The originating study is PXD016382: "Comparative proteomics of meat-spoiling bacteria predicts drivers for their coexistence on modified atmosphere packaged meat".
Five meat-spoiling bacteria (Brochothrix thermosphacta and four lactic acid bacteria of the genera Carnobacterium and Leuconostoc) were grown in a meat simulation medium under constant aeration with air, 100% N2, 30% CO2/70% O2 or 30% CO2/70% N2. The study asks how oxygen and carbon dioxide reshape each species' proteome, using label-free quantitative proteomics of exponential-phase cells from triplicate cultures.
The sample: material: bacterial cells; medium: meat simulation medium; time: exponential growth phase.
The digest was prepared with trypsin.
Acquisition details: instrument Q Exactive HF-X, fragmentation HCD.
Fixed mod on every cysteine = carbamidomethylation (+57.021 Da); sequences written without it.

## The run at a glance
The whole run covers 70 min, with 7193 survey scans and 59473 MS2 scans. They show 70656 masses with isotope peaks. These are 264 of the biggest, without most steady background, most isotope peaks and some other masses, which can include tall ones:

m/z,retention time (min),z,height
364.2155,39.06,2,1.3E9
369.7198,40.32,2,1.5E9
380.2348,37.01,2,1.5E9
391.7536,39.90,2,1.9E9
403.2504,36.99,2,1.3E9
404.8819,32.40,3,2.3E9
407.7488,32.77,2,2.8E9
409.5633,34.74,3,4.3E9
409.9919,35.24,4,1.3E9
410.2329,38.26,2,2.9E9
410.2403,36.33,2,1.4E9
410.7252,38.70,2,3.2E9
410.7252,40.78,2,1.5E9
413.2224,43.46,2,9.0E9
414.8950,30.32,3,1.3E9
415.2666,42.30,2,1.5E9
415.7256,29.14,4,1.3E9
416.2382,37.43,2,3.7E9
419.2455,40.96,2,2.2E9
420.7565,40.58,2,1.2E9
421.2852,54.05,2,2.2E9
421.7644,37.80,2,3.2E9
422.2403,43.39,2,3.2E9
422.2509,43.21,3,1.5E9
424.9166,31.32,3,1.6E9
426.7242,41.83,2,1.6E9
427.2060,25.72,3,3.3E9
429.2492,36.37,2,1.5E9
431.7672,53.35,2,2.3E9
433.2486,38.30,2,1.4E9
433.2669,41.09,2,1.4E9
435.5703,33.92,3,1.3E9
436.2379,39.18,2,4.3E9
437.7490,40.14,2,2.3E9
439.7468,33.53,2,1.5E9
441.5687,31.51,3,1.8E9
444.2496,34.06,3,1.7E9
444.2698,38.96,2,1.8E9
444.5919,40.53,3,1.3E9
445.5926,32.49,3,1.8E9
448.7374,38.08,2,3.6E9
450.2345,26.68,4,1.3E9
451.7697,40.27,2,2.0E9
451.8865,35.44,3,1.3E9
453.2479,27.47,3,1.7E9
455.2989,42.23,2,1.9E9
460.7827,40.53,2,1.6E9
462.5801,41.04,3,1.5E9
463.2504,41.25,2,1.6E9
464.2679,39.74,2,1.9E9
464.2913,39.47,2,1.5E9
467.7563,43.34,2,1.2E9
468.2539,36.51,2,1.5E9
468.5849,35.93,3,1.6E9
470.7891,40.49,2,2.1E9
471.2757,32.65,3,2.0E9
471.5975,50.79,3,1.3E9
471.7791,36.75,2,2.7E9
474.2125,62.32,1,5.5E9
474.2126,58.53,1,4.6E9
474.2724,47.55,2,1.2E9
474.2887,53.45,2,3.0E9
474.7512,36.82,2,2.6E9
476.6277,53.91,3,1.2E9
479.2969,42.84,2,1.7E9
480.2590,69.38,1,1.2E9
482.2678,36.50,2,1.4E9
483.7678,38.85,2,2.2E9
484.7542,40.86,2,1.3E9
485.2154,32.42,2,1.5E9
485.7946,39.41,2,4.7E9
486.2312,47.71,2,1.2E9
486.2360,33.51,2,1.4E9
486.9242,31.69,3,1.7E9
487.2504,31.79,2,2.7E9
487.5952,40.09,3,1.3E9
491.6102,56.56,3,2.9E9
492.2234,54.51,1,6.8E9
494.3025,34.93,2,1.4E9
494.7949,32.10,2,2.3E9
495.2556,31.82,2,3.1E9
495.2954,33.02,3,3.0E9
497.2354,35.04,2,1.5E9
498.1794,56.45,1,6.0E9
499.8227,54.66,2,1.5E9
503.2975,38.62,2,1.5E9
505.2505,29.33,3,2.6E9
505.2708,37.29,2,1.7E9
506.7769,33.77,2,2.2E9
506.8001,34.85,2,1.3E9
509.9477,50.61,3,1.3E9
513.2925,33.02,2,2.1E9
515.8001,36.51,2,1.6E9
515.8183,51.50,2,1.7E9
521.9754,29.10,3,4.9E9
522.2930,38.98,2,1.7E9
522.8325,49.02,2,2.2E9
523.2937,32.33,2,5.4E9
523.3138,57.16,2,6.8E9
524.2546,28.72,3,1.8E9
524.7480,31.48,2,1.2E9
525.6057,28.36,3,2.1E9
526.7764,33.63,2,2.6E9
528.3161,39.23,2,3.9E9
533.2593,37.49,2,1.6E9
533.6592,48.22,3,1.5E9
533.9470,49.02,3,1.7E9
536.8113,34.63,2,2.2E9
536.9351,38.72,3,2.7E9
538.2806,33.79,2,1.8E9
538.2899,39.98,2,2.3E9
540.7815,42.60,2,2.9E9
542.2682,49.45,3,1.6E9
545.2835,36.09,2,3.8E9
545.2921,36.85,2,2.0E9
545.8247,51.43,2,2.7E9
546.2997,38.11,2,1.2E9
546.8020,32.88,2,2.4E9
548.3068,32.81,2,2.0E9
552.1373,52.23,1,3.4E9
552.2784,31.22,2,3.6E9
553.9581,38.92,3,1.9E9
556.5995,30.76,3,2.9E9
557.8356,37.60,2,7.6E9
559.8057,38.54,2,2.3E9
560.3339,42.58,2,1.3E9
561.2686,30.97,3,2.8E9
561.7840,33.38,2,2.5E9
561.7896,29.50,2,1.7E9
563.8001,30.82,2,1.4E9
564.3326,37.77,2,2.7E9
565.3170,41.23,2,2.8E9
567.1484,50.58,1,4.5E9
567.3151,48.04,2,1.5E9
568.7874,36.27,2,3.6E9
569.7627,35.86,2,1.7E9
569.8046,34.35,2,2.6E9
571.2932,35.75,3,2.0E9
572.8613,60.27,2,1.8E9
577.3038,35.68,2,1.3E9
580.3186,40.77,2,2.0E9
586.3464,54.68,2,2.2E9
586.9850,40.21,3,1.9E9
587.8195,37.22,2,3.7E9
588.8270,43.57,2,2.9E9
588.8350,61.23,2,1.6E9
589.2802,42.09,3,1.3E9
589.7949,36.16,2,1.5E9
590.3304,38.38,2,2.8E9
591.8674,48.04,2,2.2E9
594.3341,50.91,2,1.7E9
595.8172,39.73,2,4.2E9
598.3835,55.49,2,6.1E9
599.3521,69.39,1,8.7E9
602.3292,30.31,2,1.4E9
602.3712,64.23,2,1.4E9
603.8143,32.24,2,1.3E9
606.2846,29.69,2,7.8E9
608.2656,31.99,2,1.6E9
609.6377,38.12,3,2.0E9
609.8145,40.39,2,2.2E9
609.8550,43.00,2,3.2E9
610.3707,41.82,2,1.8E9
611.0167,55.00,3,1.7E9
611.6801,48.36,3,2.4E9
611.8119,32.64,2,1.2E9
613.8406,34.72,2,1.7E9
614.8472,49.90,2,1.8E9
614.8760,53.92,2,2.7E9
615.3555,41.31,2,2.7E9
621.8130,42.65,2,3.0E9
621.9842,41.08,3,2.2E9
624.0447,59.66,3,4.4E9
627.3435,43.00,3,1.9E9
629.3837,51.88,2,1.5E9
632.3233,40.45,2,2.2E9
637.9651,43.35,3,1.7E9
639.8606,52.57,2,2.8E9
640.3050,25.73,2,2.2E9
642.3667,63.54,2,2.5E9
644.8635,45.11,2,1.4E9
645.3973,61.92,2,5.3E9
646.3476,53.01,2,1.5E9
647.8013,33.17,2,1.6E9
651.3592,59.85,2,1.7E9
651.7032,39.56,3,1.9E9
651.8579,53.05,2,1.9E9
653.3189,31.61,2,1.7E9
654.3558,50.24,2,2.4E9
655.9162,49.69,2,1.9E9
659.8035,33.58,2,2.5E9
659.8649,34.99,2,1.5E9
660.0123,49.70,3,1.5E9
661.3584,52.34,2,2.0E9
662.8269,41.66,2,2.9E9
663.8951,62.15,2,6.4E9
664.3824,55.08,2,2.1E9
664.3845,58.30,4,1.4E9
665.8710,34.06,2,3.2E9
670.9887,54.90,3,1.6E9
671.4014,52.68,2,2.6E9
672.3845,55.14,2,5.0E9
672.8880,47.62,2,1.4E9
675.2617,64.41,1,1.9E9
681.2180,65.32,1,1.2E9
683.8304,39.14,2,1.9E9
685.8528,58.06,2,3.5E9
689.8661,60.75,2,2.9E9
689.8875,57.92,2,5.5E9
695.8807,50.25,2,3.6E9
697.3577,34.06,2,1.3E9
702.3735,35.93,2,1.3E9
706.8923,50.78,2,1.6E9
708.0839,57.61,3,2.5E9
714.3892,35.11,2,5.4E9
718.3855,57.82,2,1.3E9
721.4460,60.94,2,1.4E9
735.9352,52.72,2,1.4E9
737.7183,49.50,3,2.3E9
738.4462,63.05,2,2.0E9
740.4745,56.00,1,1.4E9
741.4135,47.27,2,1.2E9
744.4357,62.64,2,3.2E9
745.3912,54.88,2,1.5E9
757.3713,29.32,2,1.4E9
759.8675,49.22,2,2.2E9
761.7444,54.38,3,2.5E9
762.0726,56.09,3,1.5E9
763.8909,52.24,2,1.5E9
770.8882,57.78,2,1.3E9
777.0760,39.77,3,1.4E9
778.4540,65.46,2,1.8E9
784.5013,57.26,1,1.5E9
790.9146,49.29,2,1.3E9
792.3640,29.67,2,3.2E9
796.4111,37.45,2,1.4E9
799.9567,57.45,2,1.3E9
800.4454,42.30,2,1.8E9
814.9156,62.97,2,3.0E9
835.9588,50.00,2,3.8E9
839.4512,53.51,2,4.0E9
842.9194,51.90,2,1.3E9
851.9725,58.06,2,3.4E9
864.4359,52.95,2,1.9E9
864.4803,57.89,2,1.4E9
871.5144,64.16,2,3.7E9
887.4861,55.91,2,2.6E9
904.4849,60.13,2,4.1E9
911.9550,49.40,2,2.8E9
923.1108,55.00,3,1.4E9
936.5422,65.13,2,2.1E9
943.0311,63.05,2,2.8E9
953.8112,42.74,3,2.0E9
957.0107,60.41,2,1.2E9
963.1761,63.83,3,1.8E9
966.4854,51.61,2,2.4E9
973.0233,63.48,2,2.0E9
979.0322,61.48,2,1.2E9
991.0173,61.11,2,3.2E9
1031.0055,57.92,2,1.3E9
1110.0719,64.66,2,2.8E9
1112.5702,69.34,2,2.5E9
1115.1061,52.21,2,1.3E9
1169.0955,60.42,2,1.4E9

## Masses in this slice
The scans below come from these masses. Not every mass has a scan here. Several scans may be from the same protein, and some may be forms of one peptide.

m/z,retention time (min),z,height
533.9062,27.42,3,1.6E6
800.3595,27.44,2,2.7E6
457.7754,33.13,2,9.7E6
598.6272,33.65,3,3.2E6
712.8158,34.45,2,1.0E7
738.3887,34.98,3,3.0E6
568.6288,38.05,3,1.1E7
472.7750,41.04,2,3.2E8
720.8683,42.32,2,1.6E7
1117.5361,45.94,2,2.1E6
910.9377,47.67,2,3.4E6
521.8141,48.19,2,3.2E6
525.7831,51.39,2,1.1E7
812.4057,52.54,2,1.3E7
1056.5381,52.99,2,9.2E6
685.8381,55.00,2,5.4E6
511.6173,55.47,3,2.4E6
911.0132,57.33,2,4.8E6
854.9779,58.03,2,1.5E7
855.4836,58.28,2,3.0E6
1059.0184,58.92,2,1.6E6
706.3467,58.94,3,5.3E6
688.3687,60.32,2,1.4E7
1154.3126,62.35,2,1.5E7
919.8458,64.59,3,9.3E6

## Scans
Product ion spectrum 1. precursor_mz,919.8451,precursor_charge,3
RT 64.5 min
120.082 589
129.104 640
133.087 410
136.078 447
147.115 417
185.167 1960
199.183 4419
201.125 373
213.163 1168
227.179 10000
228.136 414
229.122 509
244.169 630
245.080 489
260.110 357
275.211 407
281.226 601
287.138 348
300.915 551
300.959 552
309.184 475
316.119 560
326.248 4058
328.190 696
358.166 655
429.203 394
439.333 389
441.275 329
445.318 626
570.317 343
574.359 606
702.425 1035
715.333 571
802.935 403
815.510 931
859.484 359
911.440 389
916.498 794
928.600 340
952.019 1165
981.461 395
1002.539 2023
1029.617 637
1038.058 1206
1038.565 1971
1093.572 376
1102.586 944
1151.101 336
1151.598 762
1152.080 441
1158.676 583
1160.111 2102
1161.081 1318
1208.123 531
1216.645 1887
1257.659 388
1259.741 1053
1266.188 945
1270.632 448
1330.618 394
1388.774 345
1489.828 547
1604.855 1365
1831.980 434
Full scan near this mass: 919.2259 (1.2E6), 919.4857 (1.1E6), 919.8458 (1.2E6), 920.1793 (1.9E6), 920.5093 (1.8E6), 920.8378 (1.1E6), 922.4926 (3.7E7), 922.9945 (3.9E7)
Candidates:
* ILVLDEATANIDTETETLIQEGLKK - very strong, 99%
Protein: Multidrug ABC transporter ATP-binding protein (CKN69_09330, A0A7Z8CX73)
Fragment assignments:
  147.115 y_1
  275.211 y_2
  445.318 y_4
  574.359 y_5
  702.425 y_6
  815.510 y_7
  928.600 y_8
  1158.676 y_10
  1259.741 y_11
  1388.774 y_12
  1489.828 y_13
  1604.855 y_14
  802.935 y_14++
  859.484 y_15++
  1831.980 y_16
  916.498 y_16++
  952.019 y_17++
  1002.539 y_18++
  1038.058 y_19++
  1102.586 y_20++
  1160.111 y_21++
  1216.645 y_22++
  1266.188 y_23++
  227.179 b_2
  326.248 b_3
  439.333 b_4
  129.104 y_1-H2O
  1093.572 y_20-H2O++
  1151.101 y_21-H2O++
  1151.598 y_21-NH3++
  1208.123 y_22-NH3++
  1257.659 y_23-NH3++
  199.183 a_2
  185.167 int LV-CO
  201.125 int LD-CO
  213.163 int LV
  228.136 int NI
  229.122 int LD
  245.080 int DE
  287.138 int TAN
  316.119 int DEA
  328.190 int VLD
  358.166 int LDE
  429.203 int LDEA
  441.275 int LVLD
  1038.565 y_19++ iso1

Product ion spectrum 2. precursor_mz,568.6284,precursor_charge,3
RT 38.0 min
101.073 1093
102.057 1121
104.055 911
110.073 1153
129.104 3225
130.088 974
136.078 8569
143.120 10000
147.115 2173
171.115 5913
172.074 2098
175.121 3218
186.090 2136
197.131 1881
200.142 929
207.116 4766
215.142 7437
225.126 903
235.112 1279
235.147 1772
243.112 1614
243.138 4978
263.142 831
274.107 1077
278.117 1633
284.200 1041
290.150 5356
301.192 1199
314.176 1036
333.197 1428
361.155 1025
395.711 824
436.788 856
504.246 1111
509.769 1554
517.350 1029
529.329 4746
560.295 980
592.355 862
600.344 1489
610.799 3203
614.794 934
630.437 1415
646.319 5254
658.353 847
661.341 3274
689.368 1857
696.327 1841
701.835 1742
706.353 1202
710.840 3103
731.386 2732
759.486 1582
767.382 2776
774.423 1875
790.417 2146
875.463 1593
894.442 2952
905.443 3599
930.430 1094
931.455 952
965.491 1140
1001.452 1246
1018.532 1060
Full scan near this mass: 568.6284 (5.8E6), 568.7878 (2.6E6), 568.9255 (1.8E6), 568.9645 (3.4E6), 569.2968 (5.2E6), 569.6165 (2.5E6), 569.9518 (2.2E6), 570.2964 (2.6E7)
Candidates:
* AVLEASDIDTGKVDDR - very strong, 99%
Protein: DnaD domain protein (MX635_07460, A0AAW8RA45)
Fragment assignments:
  175.121 y_1
  290.150 y_2
  504.246 y_4
  689.368 y_6
  790.417 y_7
  395.711 y_7++
  905.443 y_8
  1018.532 y_9
  509.769 y_9++
  610.799 y_11++
  646.319 y_12++
  710.840 y_13++
  767.382 y_14++
  171.115 b_2
  284.200 b_3
  701.835 y_13-H2O++
  143.120 a_2
  274.107 int ASD
  314.176 int LEA
  102.057 E immonium

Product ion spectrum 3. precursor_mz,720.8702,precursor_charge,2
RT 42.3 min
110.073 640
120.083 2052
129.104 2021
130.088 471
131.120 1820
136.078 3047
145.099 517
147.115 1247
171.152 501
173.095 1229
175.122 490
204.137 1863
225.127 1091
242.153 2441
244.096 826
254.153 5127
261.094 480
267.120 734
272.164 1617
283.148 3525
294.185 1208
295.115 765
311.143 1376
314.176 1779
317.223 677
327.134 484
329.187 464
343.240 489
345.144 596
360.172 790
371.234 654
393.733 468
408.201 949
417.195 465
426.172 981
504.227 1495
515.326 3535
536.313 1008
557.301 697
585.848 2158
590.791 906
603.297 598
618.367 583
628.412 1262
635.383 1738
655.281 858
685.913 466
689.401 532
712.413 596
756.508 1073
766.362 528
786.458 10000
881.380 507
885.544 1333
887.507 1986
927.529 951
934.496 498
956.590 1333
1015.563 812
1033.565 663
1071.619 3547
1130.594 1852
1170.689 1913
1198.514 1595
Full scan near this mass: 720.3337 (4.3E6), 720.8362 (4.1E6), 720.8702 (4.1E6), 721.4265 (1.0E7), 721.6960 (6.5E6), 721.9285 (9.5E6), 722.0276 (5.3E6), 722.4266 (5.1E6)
Candidates:
* YFDQTPAGSIVSR - very strong, 99%
Protein: Multidrug ABC transporter ATP-binding protein (CKN69_09330, A0A7Z8CX73)
Fragment assignments:
  175.122 y_1
  618.367 y_6
  689.401 y_7
  786.458 y_8
  393.733 y_8++
  887.507 y_9
  1015.563 y_10
  1130.594 y_11
  311.143 b_2
  426.172 b_3
  655.281 b_5
  283.148 a_2
  327.134 int DQT-H2O
  329.187 int AGSI
  345.144 int DQT
  120.083 F immonium
  136.078 Y immonium
Apparently also in the isolation window: ATVVDAEKLPTLGK/2 at m/z 721.43, with y_1 147.115, b_2 173.095, y_2 204.137, b_3 272.164, y_3 317.223, b_4 371.234, y_5 515.326, b_6 557.301, y_6 628.412, y_7 756.508, b_9 927.529, y_9 956.590, y_10 1071.619, y_11 1170.689

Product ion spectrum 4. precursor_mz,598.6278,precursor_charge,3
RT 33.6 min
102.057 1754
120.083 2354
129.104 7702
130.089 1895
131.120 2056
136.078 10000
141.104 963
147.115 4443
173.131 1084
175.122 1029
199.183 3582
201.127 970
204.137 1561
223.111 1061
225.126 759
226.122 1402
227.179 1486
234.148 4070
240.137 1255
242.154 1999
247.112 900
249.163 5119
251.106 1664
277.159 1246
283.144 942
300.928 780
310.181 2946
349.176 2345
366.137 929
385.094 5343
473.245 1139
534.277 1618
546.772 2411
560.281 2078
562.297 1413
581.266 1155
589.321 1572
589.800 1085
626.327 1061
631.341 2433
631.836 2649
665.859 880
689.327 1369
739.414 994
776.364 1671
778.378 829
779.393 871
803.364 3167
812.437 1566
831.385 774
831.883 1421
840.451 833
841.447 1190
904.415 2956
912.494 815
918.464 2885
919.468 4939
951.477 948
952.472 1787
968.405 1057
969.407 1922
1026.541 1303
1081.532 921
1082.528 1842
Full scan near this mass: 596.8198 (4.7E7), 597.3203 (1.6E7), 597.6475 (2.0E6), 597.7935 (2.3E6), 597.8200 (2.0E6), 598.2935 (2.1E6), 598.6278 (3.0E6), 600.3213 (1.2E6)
Candidates:
* LQKEFNETNESYYK selected as M+1 - very strong, 99%
Protein: Multidrug ABC transporter ATP-binding protein (CKN69_09330, A0A7Z8CX73)
Fragment assignments:
  147.115 y_1
  310.181 y_2
  473.245 y_3
  560.281 y_4
  689.327 y_5
  803.364 y_6
  904.415 y_7
  776.364 y_12++
  242.154 b_2
  129.104 y_1-H2O
  130.089 y_1-NH3
  831.385 y_13-H2O++
  831.883 y_13-NH3++
  225.126 b_2-NH3
  102.057 E immonium
  120.083 F immonium
  136.078 Y immonium

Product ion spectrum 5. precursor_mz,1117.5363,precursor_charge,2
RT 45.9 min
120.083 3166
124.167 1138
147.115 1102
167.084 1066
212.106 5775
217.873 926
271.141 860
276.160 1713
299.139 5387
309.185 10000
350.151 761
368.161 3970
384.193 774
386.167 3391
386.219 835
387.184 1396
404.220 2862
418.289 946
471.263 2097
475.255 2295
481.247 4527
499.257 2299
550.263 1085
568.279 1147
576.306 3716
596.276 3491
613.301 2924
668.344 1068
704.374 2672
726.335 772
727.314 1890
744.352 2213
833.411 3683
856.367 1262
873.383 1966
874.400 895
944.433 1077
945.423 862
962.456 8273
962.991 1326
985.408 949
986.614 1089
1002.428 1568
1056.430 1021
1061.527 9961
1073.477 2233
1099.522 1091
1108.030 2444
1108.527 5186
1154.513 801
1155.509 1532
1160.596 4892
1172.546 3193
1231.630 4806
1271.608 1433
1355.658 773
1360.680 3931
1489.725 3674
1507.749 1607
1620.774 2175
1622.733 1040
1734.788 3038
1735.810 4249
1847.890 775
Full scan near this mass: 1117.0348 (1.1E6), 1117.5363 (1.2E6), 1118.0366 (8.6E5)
Candidates:
* PNSSINMEEAVVEEQTAQEK selected as M+1 - very strong, 99%
Protein: Polysaccharide biosynthesis protein (MX635_11945, A0AAW8RBG2)
Fragment assignments:
  147.115 y_1
  276.160 y_2
  404.220 y_3
  475.255 y_4
  576.306 y_5
  704.374 y_6
  833.411 y_7
  962.456 y_8
  1061.527 y_9
  1160.596 y_10
  1231.630 y_11
  1360.680 y_12
  1489.725 y_13
  1620.774 y_14
  1734.788 y_15
  1847.890 y_16
  212.106 b_2
  299.139 b_3
  386.167 b_4
  499.257 b_5
  613.301 b_6
  744.352 b_7
  873.383 b_8
  1002.428 b_9
  1073.477 b_10
  1172.546 b_11
  1271.608 b_12
  944.433 y_8-H2O
  945.423 y_8-NH3
  368.161 b_4-H2O
  481.247 b_5-H2O
  596.276 b_6-NH3
  726.335 b_7-H2O
  727.314 b_7-NH3
  856.367 b_8-NH3
  985.408 b_9-NH3
  1056.430 b_10-NH3
  1154.513 b_11-H2O
  1155.509 b_11-NH3
  271.141 a_3
  471.263 a_5
  1108.030 parent-H2O++
  1108.527 parent-NH3++

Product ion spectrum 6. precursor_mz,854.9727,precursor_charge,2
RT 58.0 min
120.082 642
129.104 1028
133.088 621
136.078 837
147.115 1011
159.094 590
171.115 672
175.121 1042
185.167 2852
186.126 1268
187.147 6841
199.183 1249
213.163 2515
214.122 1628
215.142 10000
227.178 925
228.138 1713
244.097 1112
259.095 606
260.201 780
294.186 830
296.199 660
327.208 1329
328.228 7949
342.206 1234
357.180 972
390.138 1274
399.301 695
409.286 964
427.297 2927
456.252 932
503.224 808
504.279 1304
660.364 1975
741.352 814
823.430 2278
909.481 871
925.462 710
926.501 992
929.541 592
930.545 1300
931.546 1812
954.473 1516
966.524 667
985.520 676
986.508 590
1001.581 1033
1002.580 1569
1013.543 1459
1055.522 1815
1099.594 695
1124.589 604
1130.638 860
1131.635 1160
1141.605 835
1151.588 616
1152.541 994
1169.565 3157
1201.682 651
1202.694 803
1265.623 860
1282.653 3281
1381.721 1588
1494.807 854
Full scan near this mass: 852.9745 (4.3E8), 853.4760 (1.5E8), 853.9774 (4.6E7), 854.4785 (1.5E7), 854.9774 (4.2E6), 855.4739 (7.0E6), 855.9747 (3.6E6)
Candidates:
* TIIVLNTMYGVDELK - very strong, 99%
Protein: DnaD domain protein (MX635_07460, A0AAW8RA45)
Fragment assignments:
  147.115 y_1
  260.201 y_2
  660.364 y_6
  823.430 y_7
  954.473 y_8
  1055.522 y_9
  1169.565 y_10
  1282.653 y_11
  1381.721 y_12
  1494.807 y_13
  215.142 b_2
  328.228 b_3
  427.297 b_4
  129.104 y_1-H2O
  1152.541 y_10-NH3
  1265.623 y_11-NH3
  409.286 b_4-H2O
  187.147 a_2
  399.301 a_4
  185.167 int IV-CO
  199.183 int II-CO
  213.163 int IV
  227.178 int II
  228.138 int LN
  327.208 int VLN
  136.078 Y immonium

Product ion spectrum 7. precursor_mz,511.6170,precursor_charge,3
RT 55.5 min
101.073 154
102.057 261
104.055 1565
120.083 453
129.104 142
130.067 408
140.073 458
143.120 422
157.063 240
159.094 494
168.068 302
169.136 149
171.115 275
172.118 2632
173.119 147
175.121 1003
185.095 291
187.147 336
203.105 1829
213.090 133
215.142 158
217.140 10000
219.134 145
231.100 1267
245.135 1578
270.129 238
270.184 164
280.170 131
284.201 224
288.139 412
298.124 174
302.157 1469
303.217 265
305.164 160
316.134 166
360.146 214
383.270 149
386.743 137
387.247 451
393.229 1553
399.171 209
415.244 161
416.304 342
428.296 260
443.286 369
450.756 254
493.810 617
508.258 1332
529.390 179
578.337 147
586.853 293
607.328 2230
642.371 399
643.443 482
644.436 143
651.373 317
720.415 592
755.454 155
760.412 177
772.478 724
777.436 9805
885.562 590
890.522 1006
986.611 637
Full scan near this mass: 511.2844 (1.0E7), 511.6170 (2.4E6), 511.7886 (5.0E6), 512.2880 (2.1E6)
Candidates:
* TEEWTLENLLKR selected as M+1 - very strong, 99%
Protein: DnaD domain protein (MX635_07460, A0AAW8RA45)
Fragment assignments:
  175.121 y_1
  303.217 y_2
  416.304 y_3
  529.390 y_4
  772.478 y_6
  386.743 y_6++
  885.562 y_7
  443.286 y_7++
  986.611 y_8
  493.810 y_8++
  586.853 y_9++
  651.373 y_10++
  231.100 b_2
  360.146 b_3
  755.454 y_6-NH3
  578.337 y_9-NH3++
  642.371 y_10-H2O++
  213.090 b_2-H2O
  203.105 a_2
  102.057 E immonium
  159.094 W immonium
  387.247 y_6++ iso1

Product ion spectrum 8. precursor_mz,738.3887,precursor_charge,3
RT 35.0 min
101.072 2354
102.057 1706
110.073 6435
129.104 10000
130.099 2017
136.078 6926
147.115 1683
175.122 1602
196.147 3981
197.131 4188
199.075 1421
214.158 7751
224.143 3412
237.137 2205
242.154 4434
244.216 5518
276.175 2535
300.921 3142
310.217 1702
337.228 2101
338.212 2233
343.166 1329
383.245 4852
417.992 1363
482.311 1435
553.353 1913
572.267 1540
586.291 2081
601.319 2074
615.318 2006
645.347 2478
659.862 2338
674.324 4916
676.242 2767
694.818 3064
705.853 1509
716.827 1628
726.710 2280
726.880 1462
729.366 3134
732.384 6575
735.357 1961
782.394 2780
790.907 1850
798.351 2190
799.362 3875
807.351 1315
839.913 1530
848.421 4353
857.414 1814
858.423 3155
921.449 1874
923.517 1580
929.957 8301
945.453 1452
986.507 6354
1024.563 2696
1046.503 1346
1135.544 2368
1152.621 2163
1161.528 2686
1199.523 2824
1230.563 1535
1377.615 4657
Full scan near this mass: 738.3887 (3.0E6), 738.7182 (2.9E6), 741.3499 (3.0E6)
Candidates:
* QLIYDQYHQTNQQAVHVK - very strong, 99%
Protein: DnaD domain protein (MX635_07460, A0AAW8RA45)
Fragment assignments:
  147.115 y_1
  383.245 y_3
  482.311 y_4
  553.353 y_5
  923.517 y_8
  1024.563 y_9
  1152.621 y_10
  645.347 y_11++
  726.880 y_12++
  790.907 y_13++
  848.421 y_14++
  929.957 y_15++
  986.507 y_16++
  242.154 b_2
  129.104 y_1-H2O
  782.394 y_13-NH3++
  839.913 y_14-NH3++
  921.449 y_15-NH3++
  224.143 b_2-H2O
  337.228 b_3-H2O
  338.212 b_3-NH3
  615.318 b_5-H2O
  586.291 b_9-H2O++
  857.414 b_14-H2O++
  101.072 a_1
  214.158 a_2
  732.384 parent-H2O+++
  237.137 int VH
  110.073 H immonium
  136.078 Y immonium

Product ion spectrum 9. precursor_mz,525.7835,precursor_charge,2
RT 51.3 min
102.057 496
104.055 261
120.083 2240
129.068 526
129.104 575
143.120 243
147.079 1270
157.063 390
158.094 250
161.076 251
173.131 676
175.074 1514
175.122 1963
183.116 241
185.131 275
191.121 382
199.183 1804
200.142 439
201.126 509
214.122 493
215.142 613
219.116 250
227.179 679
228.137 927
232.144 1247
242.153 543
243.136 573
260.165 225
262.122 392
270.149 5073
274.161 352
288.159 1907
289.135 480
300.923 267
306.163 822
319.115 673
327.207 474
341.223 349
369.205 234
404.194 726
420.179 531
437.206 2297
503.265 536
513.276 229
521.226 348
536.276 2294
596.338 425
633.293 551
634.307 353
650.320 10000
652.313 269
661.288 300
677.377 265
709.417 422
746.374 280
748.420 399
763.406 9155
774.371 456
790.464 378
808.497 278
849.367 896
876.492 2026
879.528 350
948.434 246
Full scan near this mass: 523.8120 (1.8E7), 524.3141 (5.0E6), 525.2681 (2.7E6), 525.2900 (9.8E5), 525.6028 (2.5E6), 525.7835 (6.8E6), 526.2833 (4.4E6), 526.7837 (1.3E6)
Candidates:
* SSIINVMMR - very strong, 99%
Protein: Multidrug ABC transporter ATP-binding protein (CKN69_09330, A0A7Z8CX73)
Fragment assignments:
  175.122 y_1
  306.163 y_2
  437.206 y_3
  536.276 y_4
  650.320 y_5
  763.406 y_6
  876.492 y_7
  175.074 b_2
  288.159 b_3
  158.094 y_1-NH3
  289.135 y_2-NH3
  420.179 y_3-NH3
  633.293 y_5-NH3
  746.374 y_6-NH3
  157.063 b_2-H2O
  270.149 b_3-H2O
  147.079 a_2
  260.165 a_3
  173.131 int SI-CO
  183.116 int SI-H2O
  199.183 int II-CO
  200.142 int IN-CO
  201.126 int SI
  227.179 int II
  228.137 int IN
  327.207 int INV
  341.223 int IIN
  104.055 M immonium
Apparently also in the isolation window: VNQLELAVINLHGR/3 at m/z 525.98, with b_2 214.122, y_2 232.144, y_3 369.205, y_5 596.338, y_6 709.417, y_8 879.528

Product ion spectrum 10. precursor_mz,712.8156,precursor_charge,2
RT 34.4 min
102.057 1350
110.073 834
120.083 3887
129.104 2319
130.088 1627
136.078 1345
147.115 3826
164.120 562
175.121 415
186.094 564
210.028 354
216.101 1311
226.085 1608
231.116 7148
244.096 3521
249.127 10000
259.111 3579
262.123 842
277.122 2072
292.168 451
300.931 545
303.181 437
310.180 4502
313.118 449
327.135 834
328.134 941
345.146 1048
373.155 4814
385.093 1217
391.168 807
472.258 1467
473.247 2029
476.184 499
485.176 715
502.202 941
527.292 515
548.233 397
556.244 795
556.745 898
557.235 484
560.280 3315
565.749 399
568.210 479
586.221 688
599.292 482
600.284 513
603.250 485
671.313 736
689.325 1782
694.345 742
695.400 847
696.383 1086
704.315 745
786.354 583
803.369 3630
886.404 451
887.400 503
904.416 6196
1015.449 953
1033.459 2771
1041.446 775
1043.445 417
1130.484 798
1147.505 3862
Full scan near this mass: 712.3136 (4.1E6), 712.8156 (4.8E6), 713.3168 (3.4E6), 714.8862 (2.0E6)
Candidates:
* EFNETNESYYK selected as M+1 - very strong, 99%
Protein: Multidrug ABC transporter ATP-binding protein (CKN69_09330, A0A7Z8CX73)
Fragment assignments:
  147.115 y_1
  310.180 y_2
  473.247 y_3
  560.280 y_4
  689.325 y_5
  803.369 y_6
  904.416 y_7
  1033.459 y_8
  1147.505 y_9
  277.122 b_2
  391.168 b_3
  129.104 y_1-H2O
  130.088 y_1-NH3
  292.168 y_2-H2O
  671.313 y_5-H2O
  886.404 y_7-H2O
  1015.449 y_8-H2O
  1130.484 y_9-NH3
  565.749 y_9-NH3++
  259.111 b_2-H2O
  373.155 b_3-H2O
  502.202 b_4-H2O
  603.250 b_5-H2O
  102.057 a_1
  249.127 a_2
  216.101 int TN
  226.085 int NE-H2O
  244.096 int NE
  262.123 int FN
  327.135 int NET-H2O
  345.146 int NET
  120.083 F immonium
  136.078 Y immonium
  887.400 y_7-H2O iso1

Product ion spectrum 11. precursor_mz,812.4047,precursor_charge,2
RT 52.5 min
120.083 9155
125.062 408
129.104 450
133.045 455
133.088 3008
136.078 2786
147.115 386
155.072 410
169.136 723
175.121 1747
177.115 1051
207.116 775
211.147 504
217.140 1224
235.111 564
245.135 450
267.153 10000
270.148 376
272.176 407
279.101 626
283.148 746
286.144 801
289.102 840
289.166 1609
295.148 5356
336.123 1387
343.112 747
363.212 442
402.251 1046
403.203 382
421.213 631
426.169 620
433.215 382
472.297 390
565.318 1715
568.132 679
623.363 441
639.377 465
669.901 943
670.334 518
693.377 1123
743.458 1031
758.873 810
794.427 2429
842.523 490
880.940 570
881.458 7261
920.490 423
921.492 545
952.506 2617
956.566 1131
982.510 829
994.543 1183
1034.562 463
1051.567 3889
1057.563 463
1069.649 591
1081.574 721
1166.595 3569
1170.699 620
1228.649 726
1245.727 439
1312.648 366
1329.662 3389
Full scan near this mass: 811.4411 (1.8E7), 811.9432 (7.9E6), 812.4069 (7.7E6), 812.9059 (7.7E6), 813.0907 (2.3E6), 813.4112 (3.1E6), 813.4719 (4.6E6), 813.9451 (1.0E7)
Candidates:
* FFYDGLSTQYINR - very strong, 99%
Protein: DnaD domain protein (MX635_07460, A0AAW8RA45)
Fragment assignments:
  175.121 y_1
  289.166 y_2
  402.251 y_3
  565.318 y_4
  693.377 y_5
  794.427 y_6
  881.458 y_7
  994.543 y_8
  1051.567 y_9
  1166.595 y_10
  1329.662 y_11
  295.148 b_2
  267.153 a_2
  279.101 int YD
  286.144 int DGL
  336.123 int YDG
  426.169 int FYD
  120.083 F immonium
  136.078 Y immonium

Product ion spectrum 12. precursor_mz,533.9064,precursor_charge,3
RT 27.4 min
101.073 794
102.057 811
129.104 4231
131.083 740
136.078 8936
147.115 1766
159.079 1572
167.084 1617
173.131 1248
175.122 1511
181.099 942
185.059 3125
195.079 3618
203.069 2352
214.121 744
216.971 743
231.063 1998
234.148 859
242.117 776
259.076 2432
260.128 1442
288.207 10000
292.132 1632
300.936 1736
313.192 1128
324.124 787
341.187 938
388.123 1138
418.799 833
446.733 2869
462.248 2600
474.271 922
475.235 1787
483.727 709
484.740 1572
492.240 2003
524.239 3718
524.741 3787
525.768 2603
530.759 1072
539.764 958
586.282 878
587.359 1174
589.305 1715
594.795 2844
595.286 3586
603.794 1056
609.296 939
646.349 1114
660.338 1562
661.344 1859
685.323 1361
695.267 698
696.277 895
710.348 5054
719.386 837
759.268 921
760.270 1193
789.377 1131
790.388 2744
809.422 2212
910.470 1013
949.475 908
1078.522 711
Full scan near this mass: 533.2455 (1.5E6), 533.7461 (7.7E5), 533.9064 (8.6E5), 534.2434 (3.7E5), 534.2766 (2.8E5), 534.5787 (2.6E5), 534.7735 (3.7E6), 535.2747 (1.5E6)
Candidates:
* DDYQETEEKPMSK - very strong, 99%
Protein: DnaD domain protein (MX635_07460, A0AAW8RA45)
Fragment assignments:
  147.115 y_1
  234.148 y_2
  462.248 y_4
  719.386 y_6
  949.475 y_8
  475.235 y_8++
  1078.522 y_9
  539.764 y_9++
  603.794 y_10++
  685.323 y_11++
  231.063 b_2
  129.104 y_1-H2O
  530.759 y_9-H2O++
  594.795 y_10-H2O++
  595.286 y_10-NH3++
  203.069 a_2
  101.073 Q immonium
  102.057 E immonium
  136.078 Y immonium
Apparently also in the isolation window: TGTVTM(+15.99)DVTK/2 at m/z 534.77, with b_2 159.079, b_3 260.128, y_5 609.296, y_6 710.348, y_7 809.422, y_8 910.470

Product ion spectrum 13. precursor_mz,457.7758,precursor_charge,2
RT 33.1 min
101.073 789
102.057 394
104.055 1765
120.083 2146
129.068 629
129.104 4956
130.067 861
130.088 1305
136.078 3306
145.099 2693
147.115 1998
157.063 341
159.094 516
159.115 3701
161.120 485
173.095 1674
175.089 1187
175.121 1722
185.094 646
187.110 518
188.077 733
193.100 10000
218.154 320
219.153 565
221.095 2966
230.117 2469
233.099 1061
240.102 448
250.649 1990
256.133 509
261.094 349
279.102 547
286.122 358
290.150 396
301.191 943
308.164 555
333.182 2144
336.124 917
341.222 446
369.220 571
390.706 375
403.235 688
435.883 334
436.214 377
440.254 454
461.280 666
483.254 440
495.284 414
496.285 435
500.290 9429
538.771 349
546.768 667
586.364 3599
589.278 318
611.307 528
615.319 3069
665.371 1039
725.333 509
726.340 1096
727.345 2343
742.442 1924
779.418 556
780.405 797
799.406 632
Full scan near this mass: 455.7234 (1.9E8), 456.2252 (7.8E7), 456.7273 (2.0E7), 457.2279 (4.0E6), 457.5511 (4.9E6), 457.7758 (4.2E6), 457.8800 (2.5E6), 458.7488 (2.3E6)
Candidates:
* TAGVPSAIAK - very strong, 99%
Protein: Polysaccharide biosynthesis protein (MX635_11945, A0AAW8RBG2)
Fragment assignments:
  147.115 y_1
  218.154 y_2
  586.364 y_6
  173.095 b_2
  230.117 b_3
  129.104 y_1-H2O
  130.088 y_1-NH3
  145.099 a_2

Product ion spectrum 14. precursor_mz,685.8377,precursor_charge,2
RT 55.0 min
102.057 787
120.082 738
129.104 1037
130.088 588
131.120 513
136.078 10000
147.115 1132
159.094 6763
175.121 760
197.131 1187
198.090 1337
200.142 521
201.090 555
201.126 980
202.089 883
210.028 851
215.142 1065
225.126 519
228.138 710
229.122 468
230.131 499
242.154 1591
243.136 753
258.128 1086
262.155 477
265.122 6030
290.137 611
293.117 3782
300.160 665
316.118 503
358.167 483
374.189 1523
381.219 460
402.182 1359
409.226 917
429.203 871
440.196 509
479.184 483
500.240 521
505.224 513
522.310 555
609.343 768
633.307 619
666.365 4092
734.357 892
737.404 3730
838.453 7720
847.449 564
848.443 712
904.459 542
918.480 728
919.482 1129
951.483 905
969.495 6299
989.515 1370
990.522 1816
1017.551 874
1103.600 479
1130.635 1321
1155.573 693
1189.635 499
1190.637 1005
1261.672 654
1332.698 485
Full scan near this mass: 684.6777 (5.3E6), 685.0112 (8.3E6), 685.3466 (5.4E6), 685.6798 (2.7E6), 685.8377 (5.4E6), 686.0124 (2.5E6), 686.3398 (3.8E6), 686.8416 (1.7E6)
Candidates:
* GSAWMTAGSIFSR - very strong, 99%
Protein: Polysaccharide biosynthesis protein (MX635_11945, A0AAW8RBG2)
Fragment assignments:
  175.121 y_1
  262.155 y_2
  409.226 y_3
  522.310 y_4
  609.343 y_5
  666.365 y_6
  737.404 y_7
  838.453 y_8
  969.495 y_9
  1155.573 y_10
  402.182 b_4
  951.483 y_9-H2O
  198.090 b_3-H2O
  374.189 a_4
  120.082 F immonium
  159.094 W immonium
Apparently also in the isolation window: YEADIEAASIAALTHDYAK/3 at m/z 684.68, with y_1 147.115, b_2 293.117, y_3 381.219, b_4 479.184, y_5 633.307, y_6 734.357, y_8 918.480, y_9 989.515, y_11 1189.635

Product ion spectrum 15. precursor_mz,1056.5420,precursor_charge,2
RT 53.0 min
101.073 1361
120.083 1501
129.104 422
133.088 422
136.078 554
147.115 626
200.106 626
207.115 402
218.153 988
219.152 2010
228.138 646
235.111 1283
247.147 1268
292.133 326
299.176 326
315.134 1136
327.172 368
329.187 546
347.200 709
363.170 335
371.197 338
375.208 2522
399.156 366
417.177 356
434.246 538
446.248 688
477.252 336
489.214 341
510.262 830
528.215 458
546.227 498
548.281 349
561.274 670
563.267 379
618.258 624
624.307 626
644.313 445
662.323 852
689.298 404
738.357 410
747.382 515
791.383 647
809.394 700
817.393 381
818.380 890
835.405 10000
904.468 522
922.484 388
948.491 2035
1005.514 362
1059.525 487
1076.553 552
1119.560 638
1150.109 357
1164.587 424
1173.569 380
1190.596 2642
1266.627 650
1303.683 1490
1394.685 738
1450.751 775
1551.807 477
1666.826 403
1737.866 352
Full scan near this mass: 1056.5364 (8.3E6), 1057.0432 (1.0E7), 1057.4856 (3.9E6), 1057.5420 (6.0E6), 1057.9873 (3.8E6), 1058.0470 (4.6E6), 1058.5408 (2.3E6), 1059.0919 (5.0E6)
Candidates:
* FVQADTFINQLPNNYEAK - very strong, 99%
Protein: Multidrug ABC transporter ATP-binding protein (CKN69_09330, A0A7Z8CX73)
Fragment assignments:
  147.115 y_1
  218.153 y_2
  347.200 y_3
  510.262 y_4
  624.307 y_5
  738.357 y_6
  835.405 y_7
  948.491 y_8
  1076.553 y_9
  1190.596 y_10
  1303.683 y_11
  1450.751 y_12
  1551.807 y_13
  1666.826 y_14
  1737.866 y_15
  247.147 b_2
  375.208 b_3
  446.248 b_4
  561.274 b_5
  662.323 b_6
  809.394 b_7
  922.484 b_8
  1164.587 b_10
  129.104 y_1-H2O
  329.187 y_3-H2O
  817.393 y_7-H2O
  818.380 y_7-NH3
  1059.525 y_9-NH3
  1173.569 y_10-NH3
  644.313 b_6-H2O
  791.383 b_7-H2O
  904.468 b_8-H2O
  219.152 a_2
  200.106 int QA
  228.138 int VQ
  299.176 int VQA
  315.134 int QAD
  489.214 int PNNY
  618.258 int PNNYE
  689.298 int PNNYEA
  101.073 Q immonium
  120.083 F immonium
  136.078 Y immonium

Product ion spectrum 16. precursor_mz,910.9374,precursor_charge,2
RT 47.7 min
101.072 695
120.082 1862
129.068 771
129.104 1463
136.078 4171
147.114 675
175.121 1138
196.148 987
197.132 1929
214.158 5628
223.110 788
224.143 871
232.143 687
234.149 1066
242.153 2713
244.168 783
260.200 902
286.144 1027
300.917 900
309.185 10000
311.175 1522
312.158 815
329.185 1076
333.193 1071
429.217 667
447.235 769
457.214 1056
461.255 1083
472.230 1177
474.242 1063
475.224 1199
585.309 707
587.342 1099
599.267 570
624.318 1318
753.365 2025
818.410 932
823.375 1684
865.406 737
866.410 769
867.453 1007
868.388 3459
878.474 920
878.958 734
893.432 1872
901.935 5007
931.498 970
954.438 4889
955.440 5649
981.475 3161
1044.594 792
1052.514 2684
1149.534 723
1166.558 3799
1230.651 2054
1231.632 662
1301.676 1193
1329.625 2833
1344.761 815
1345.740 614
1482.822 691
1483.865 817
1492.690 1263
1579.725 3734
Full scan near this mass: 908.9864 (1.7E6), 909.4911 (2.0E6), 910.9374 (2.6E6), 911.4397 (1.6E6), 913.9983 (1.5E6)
Candidates:
* QISYYNALDEYQTGR - very strong, 99%
Protein: Polysaccharide biosynthesis protein (MX635_11945, A0AAW8RBG2)
Fragment assignments:
  175.121 y_1
  232.143 y_2
  333.193 y_3
  461.255 y_4
  624.318 y_5
  753.365 y_6
  868.388 y_7
  981.475 y_8
  1052.514 y_9
  1166.558 y_10
  1329.625 y_11
  1492.690 y_12
  1579.725 y_13
  242.153 b_2
  329.185 b_3
  1149.534 y_10-NH3
  224.143 b_2-H2O
  311.175 b_3-H2O
  312.158 b_3-NH3
  474.242 b_4-H2O
  475.224 b_4-NH3
  823.375 b_7-NH3
  101.072 a_1
  214.158 a_2
  901.935 parent-H2O++
  136.078 Y immonium

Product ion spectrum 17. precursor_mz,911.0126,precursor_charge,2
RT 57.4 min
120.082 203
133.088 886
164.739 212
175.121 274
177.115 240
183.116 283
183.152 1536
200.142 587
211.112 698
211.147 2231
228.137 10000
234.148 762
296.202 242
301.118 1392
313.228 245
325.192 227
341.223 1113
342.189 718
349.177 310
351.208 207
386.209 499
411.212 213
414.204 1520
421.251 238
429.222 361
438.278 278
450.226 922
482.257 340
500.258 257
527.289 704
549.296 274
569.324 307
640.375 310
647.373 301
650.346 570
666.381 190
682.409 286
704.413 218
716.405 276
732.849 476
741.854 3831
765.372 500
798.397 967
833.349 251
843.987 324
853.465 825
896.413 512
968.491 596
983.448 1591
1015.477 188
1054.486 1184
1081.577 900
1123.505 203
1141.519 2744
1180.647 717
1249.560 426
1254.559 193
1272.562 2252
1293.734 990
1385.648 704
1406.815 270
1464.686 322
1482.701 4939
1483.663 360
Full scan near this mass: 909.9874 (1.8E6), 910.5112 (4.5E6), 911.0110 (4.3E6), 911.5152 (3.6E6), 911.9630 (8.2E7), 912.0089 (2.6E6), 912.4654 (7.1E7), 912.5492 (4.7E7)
Candidates:
* DANLILVLDHGEIIER selected as M+1 - very strong, 99%
Protein: Multidrug ABC transporter ATP-binding protein (CKN69_09330, A0A7Z8CX73)
Fragment assignments:
  175.121 y_1
  716.405 y_6
  853.465 y_7
  968.491 y_8
  1081.577 y_9
  1180.647 y_10
  1293.734 y_11
  647.373 y_11++
  1406.815 y_12
  301.118 b_3
  414.204 b_4
  527.289 b_5
  640.375 b_6
  843.987 y_15-H2O++
  386.209 a_4

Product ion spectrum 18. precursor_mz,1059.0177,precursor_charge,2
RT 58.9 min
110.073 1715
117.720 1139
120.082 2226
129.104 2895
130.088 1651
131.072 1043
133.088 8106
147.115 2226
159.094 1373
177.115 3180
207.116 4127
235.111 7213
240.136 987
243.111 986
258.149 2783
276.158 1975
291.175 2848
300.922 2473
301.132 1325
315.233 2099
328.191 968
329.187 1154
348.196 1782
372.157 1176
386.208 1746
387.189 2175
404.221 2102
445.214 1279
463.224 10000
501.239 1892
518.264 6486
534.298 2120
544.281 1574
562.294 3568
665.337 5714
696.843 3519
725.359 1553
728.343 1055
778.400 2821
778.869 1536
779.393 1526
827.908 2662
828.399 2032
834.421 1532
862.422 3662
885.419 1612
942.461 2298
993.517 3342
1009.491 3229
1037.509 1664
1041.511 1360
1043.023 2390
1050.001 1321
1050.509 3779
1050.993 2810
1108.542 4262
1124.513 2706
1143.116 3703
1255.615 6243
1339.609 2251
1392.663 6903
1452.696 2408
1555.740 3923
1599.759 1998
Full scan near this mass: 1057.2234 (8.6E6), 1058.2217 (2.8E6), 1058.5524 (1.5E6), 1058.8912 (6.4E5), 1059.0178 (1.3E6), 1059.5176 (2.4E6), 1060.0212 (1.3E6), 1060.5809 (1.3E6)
Candidates:
* SFLDVYHFDSQLFNQEK - very strong, 99%
Protein: DnaD domain protein (MX635_07460, A0AAW8RA45)
Fragment assignments:
  147.115 y_1
  276.158 y_2
  404.221 y_3
  518.264 y_4
  665.337 y_5
  993.517 y_8
  1108.542 y_9
  1255.615 y_10
  1392.663 y_11
  696.843 y_11++
  1555.740 y_12
  827.908 y_13++
  885.419 y_14++
  235.111 b_2
  348.196 b_3
  463.224 b_4
  562.294 b_5
  725.359 b_6
  862.422 b_7
  1009.491 b_8
  1124.513 b_9
  1339.609 b_11
  1452.696 b_12
  1599.759 b_13
  129.104 y_1-H2O
  130.088 y_1-NH3
  258.149 y_2-H2O
  386.208 y_3-H2O
  387.189 y_3-NH3
  501.239 y_4-NH3
  445.214 b_4-H2O
  544.281 b_5-H2O
  207.116 a_2
  534.298 a_5
  834.421 a_7
  1050.001 parent-H2O++
  1050.509 parent-NH3++
  243.111 int NQ
  301.132 int YH
  328.191 int LDV
  329.187 int SQL
  372.157 int NQE
  110.073 H immonium
  120.082 F immonium

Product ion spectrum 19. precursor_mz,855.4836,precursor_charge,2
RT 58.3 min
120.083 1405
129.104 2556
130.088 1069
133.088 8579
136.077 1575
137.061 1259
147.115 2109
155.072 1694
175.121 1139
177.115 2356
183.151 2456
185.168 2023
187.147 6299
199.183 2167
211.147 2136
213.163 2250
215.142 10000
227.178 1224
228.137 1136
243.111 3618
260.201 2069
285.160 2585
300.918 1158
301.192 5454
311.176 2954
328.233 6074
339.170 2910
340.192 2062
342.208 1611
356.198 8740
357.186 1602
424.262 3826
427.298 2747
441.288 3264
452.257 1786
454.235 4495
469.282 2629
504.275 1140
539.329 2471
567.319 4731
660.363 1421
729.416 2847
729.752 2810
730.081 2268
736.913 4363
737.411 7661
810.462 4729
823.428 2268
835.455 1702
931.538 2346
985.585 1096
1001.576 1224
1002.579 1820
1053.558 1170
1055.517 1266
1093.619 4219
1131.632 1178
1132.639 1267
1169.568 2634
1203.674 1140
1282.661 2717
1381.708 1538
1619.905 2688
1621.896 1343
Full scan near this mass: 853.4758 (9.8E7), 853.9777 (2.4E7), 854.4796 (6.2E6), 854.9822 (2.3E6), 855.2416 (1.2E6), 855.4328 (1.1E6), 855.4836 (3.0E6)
Candidates:
* TIIVLNTMYGVDELK selected as M+1 - strong, 90%
Protein: DnaD domain protein (MX635_07460, A0AAW8RA45)
Fragment assignments:
  147.115 y_1
  260.201 y_2
  504.275 y_4
  660.363 y_6
  823.428 y_7
  1055.517 y_9
  1169.568 y_10
  1282.661 y_11
  1381.708 y_12
  215.142 b_2
  328.233 b_3
  427.298 b_4
  129.104 y_1-H2O
  130.088 y_1-NH3
  187.147 a_2
  136.077 Y immonium

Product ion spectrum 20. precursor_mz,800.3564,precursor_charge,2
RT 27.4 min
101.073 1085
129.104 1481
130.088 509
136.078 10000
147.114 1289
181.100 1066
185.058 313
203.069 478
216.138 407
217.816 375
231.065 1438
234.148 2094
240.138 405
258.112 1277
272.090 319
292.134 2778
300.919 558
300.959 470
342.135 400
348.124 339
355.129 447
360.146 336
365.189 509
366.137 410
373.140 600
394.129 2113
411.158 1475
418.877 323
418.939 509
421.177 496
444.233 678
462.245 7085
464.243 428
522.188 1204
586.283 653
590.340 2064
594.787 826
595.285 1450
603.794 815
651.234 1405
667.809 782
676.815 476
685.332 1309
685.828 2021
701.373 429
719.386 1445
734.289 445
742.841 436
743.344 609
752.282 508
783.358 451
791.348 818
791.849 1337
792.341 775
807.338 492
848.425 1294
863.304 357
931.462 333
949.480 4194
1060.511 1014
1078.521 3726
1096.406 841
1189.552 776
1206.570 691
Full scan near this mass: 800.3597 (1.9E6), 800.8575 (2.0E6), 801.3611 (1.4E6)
Same neutral mass as scan 12, in a different charge state and at about the same time. Shared peaks include that scan's y_1, y_2, y_4, y_6, y_8, y_9, y_10++ and y_11++.
Candidates:
* DDYQETEEKPMSK - very strong, 99%
Protein: DnaD domain protein (MX635_07460, A0AAW8RA45)
Fragment assignments:
  147.114 y_1
  234.148 y_2
  365.189 y_3
  462.245 y_4
  590.340 y_5
  719.386 y_6
  848.425 y_7
  949.480 y_8
  1078.521 y_9
  1206.570 y_10
  603.794 y_10++
  685.332 y_11++
  742.841 y_12++
  231.065 b_2
  394.129 b_3
  522.188 b_4
  651.234 b_5
  752.282 b_6
  129.104 y_1-H2O
  130.088 y_1-NH3
  216.138 y_2-H2O
  444.233 y_4-H2O
  701.373 y_6-H2O
  931.462 y_8-H2O
  1060.511 y_9-H2O
  1189.552 y_10-NH3
  594.787 y_10-H2O++
  595.285 y_10-NH3++
  676.815 y_11-NH3++
  863.304 b_7-H2O
  203.069 a_2
  366.137 a_3
  791.348 parent-H2O++
  791.849 parent-NH3++
  258.112 int QE
  292.134 int YQ
  342.135 int ETE-H2O
  360.146 int ETE
  421.177 int YQE
  101.073 Q immonium
  136.078 Y immonium
  685.828 y_11++ iso1
  743.344 y_12++ iso1

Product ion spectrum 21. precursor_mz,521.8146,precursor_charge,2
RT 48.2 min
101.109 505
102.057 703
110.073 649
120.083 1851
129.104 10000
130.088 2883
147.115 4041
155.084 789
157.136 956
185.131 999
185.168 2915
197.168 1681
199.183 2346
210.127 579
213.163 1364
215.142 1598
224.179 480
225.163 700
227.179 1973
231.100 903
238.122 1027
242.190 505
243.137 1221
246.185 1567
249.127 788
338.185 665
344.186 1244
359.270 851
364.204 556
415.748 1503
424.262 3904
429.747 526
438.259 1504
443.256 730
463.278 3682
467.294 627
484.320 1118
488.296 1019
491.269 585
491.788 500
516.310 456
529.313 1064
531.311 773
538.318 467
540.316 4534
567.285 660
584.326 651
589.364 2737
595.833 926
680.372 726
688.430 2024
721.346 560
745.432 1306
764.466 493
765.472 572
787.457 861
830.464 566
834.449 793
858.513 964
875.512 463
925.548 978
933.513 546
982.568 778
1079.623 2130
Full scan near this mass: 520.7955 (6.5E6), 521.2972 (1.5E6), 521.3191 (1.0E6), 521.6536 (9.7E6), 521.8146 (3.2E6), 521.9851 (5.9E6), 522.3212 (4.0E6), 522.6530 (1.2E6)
Candidates: unidentified

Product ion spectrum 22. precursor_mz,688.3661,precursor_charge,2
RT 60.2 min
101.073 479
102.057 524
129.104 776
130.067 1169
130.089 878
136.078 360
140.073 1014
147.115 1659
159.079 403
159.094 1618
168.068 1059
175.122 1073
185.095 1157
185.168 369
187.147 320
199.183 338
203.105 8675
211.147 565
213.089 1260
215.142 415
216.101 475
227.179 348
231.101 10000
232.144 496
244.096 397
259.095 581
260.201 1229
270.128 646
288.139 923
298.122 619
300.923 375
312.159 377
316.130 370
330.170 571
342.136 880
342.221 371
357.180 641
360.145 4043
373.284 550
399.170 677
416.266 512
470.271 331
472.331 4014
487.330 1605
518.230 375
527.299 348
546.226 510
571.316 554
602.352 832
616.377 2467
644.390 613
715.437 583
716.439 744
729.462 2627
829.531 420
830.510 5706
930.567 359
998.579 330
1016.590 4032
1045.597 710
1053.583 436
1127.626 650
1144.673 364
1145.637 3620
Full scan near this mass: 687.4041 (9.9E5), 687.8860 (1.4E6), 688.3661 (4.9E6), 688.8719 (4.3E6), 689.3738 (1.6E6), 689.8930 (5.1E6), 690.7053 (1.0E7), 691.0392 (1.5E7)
Candidates:
* TEEWTLENLLK - very strong, 99%
Protein: DnaD domain protein (MX635_07460, A0AAW8RA45)
Fragment assignments:
  147.115 y_1
  260.201 y_2
  373.284 y_3
  487.330 y_4
  616.377 y_5
  729.462 y_6
  830.510 y_7
  1016.590 y_8
  1145.637 y_9
  231.101 b_2
  360.145 b_3
  546.226 b_4
  129.104 y_1-H2O
  130.089 y_1-NH3
  998.579 y_8-H2O
  1127.626 y_9-H2O
  213.089 b_2-H2O
  342.136 b_3-H2O
  203.105 a_2
  518.230 a_4
  187.147 int TL-CO
  199.183 int LL-CO
  215.142 int TL
  216.101 int EN-CO
  227.179 int LL
  244.096 int EN
  259.095 int EE
  270.128 int WT-H2O
  288.139 int WT
  357.180 int LEN
  102.057 E immonium
  159.094 W immonium
Apparently also in the isolation window: ETVDTLIWAIGR/2 at m/z 687.38, with y_1 175.122, y_2 232.144, b_3 330.170, y_4 416.266, y_5 602.352, y_6 715.437

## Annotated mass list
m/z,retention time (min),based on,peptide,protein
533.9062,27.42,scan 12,DDYQETEEKPMSK,DnaD domain protein (A0AAW8RA45)
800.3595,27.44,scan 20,DDYQETEEKPMSK,DnaD domain protein (A0AAW8RA45)
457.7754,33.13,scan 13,TAGVPSAIAK,Polysaccharide biosynthesis protein (A0AAW8RBG2)
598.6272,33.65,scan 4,LQKEFNETNESYYK selected as M+1,Multidrug ABC transporter ATP-binding protein (A0A7Z8CX73)
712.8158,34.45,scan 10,EFNETNESYYK selected as M+1,Multidrug ABC transporter ATP-binding protein (A0A7Z8CX73)
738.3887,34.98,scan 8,QLIYDQYHQTNQQAVHVK,DnaD domain protein (A0AAW8RA45)
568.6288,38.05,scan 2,AVLEASDIDTGKVDDR,DnaD domain protein (A0AAW8RA45)
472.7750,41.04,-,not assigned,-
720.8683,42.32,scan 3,YFDQTPAGSIVSR,Multidrug ABC transporter ATP-binding protein (A0A7Z8CX73)
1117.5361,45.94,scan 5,PNSSINMEEAVVEEQTAQEK selected as M+1,Polysaccharide biosynthesis protein (A0AAW8RBG2)
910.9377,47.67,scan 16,QISYYNALDEYQTGR,Polysaccharide biosynthesis protein (A0AAW8RBG2)
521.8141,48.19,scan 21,not assigned,-
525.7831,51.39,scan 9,SSIINVMMR,Multidrug ABC transporter ATP-binding protein (A0A7Z8CX73)
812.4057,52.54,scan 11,FFYDGLSTQYINR,DnaD domain protein (A0AAW8RA45)
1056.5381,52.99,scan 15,FVQADTFINQLPNNYEAK,Multidrug ABC transporter ATP-binding protein (A0A7Z8CX73)
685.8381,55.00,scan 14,GSAWMTAGSIFSR,Polysaccharide biosynthesis protein (A0AAW8RBG2)
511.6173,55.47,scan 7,TEEWTLENLLKR selected as M+1,DnaD domain protein (A0AAW8RA45)
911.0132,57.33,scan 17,DANLILVLDHGEIIER selected as M+1,Multidrug ABC transporter ATP-binding protein (A0A7Z8CX73)
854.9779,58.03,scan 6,TIIVLNTMYGVDELK,DnaD domain protein (A0AAW8RA45)
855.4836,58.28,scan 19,TIIVLNTMYGVDELK selected as M+1,DnaD domain protein (A0AAW8RA45)
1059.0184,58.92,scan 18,SFLDVYHFDSQLFNQEK,DnaD domain protein (A0AAW8RA45)
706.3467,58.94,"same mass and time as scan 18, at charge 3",SFLDVYHFDSQLFNQEK,DnaD domain protein (A0AAW8RA45)
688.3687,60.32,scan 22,TEEWTLENLLK,DnaD domain protein (A0AAW8RA45)
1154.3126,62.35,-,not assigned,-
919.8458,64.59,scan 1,ILVLDEATANIDTETETLIQEGLKK,Multidrug ABC transporter ATP-binding protein (A0A7Z8CX73)

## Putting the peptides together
- Scans 1, 3, 4, 9, 10, 15 and 17: 7 peptides of Multidrug ABC transporter ATP-binding protein (CKN69_09330, A0A7Z8CX73). These scans cover residues 123-135, 233-246, 392-400, 464-481, 509-533 and 552-567 of its 592 residues.
- Scans 2, 6, 7, 8, 11, 12, 18, 19, 20 and 22: 8 peptides of DnaD domain protein (MX635_07460, A0AAW8RA45). These scans cover residues 159-175, 204-216, 226-240, 244-259, 263-280, 340-351 and 449-461 of its 478 residues.
- Scans 5, 13, 14 and 16: 4 peptides of Polysaccharide biosynthesis protein (MX635_11945, A0AAW8RBG2). These scans cover residues 2-21, 25-37 and 77-101 of its 549 residues.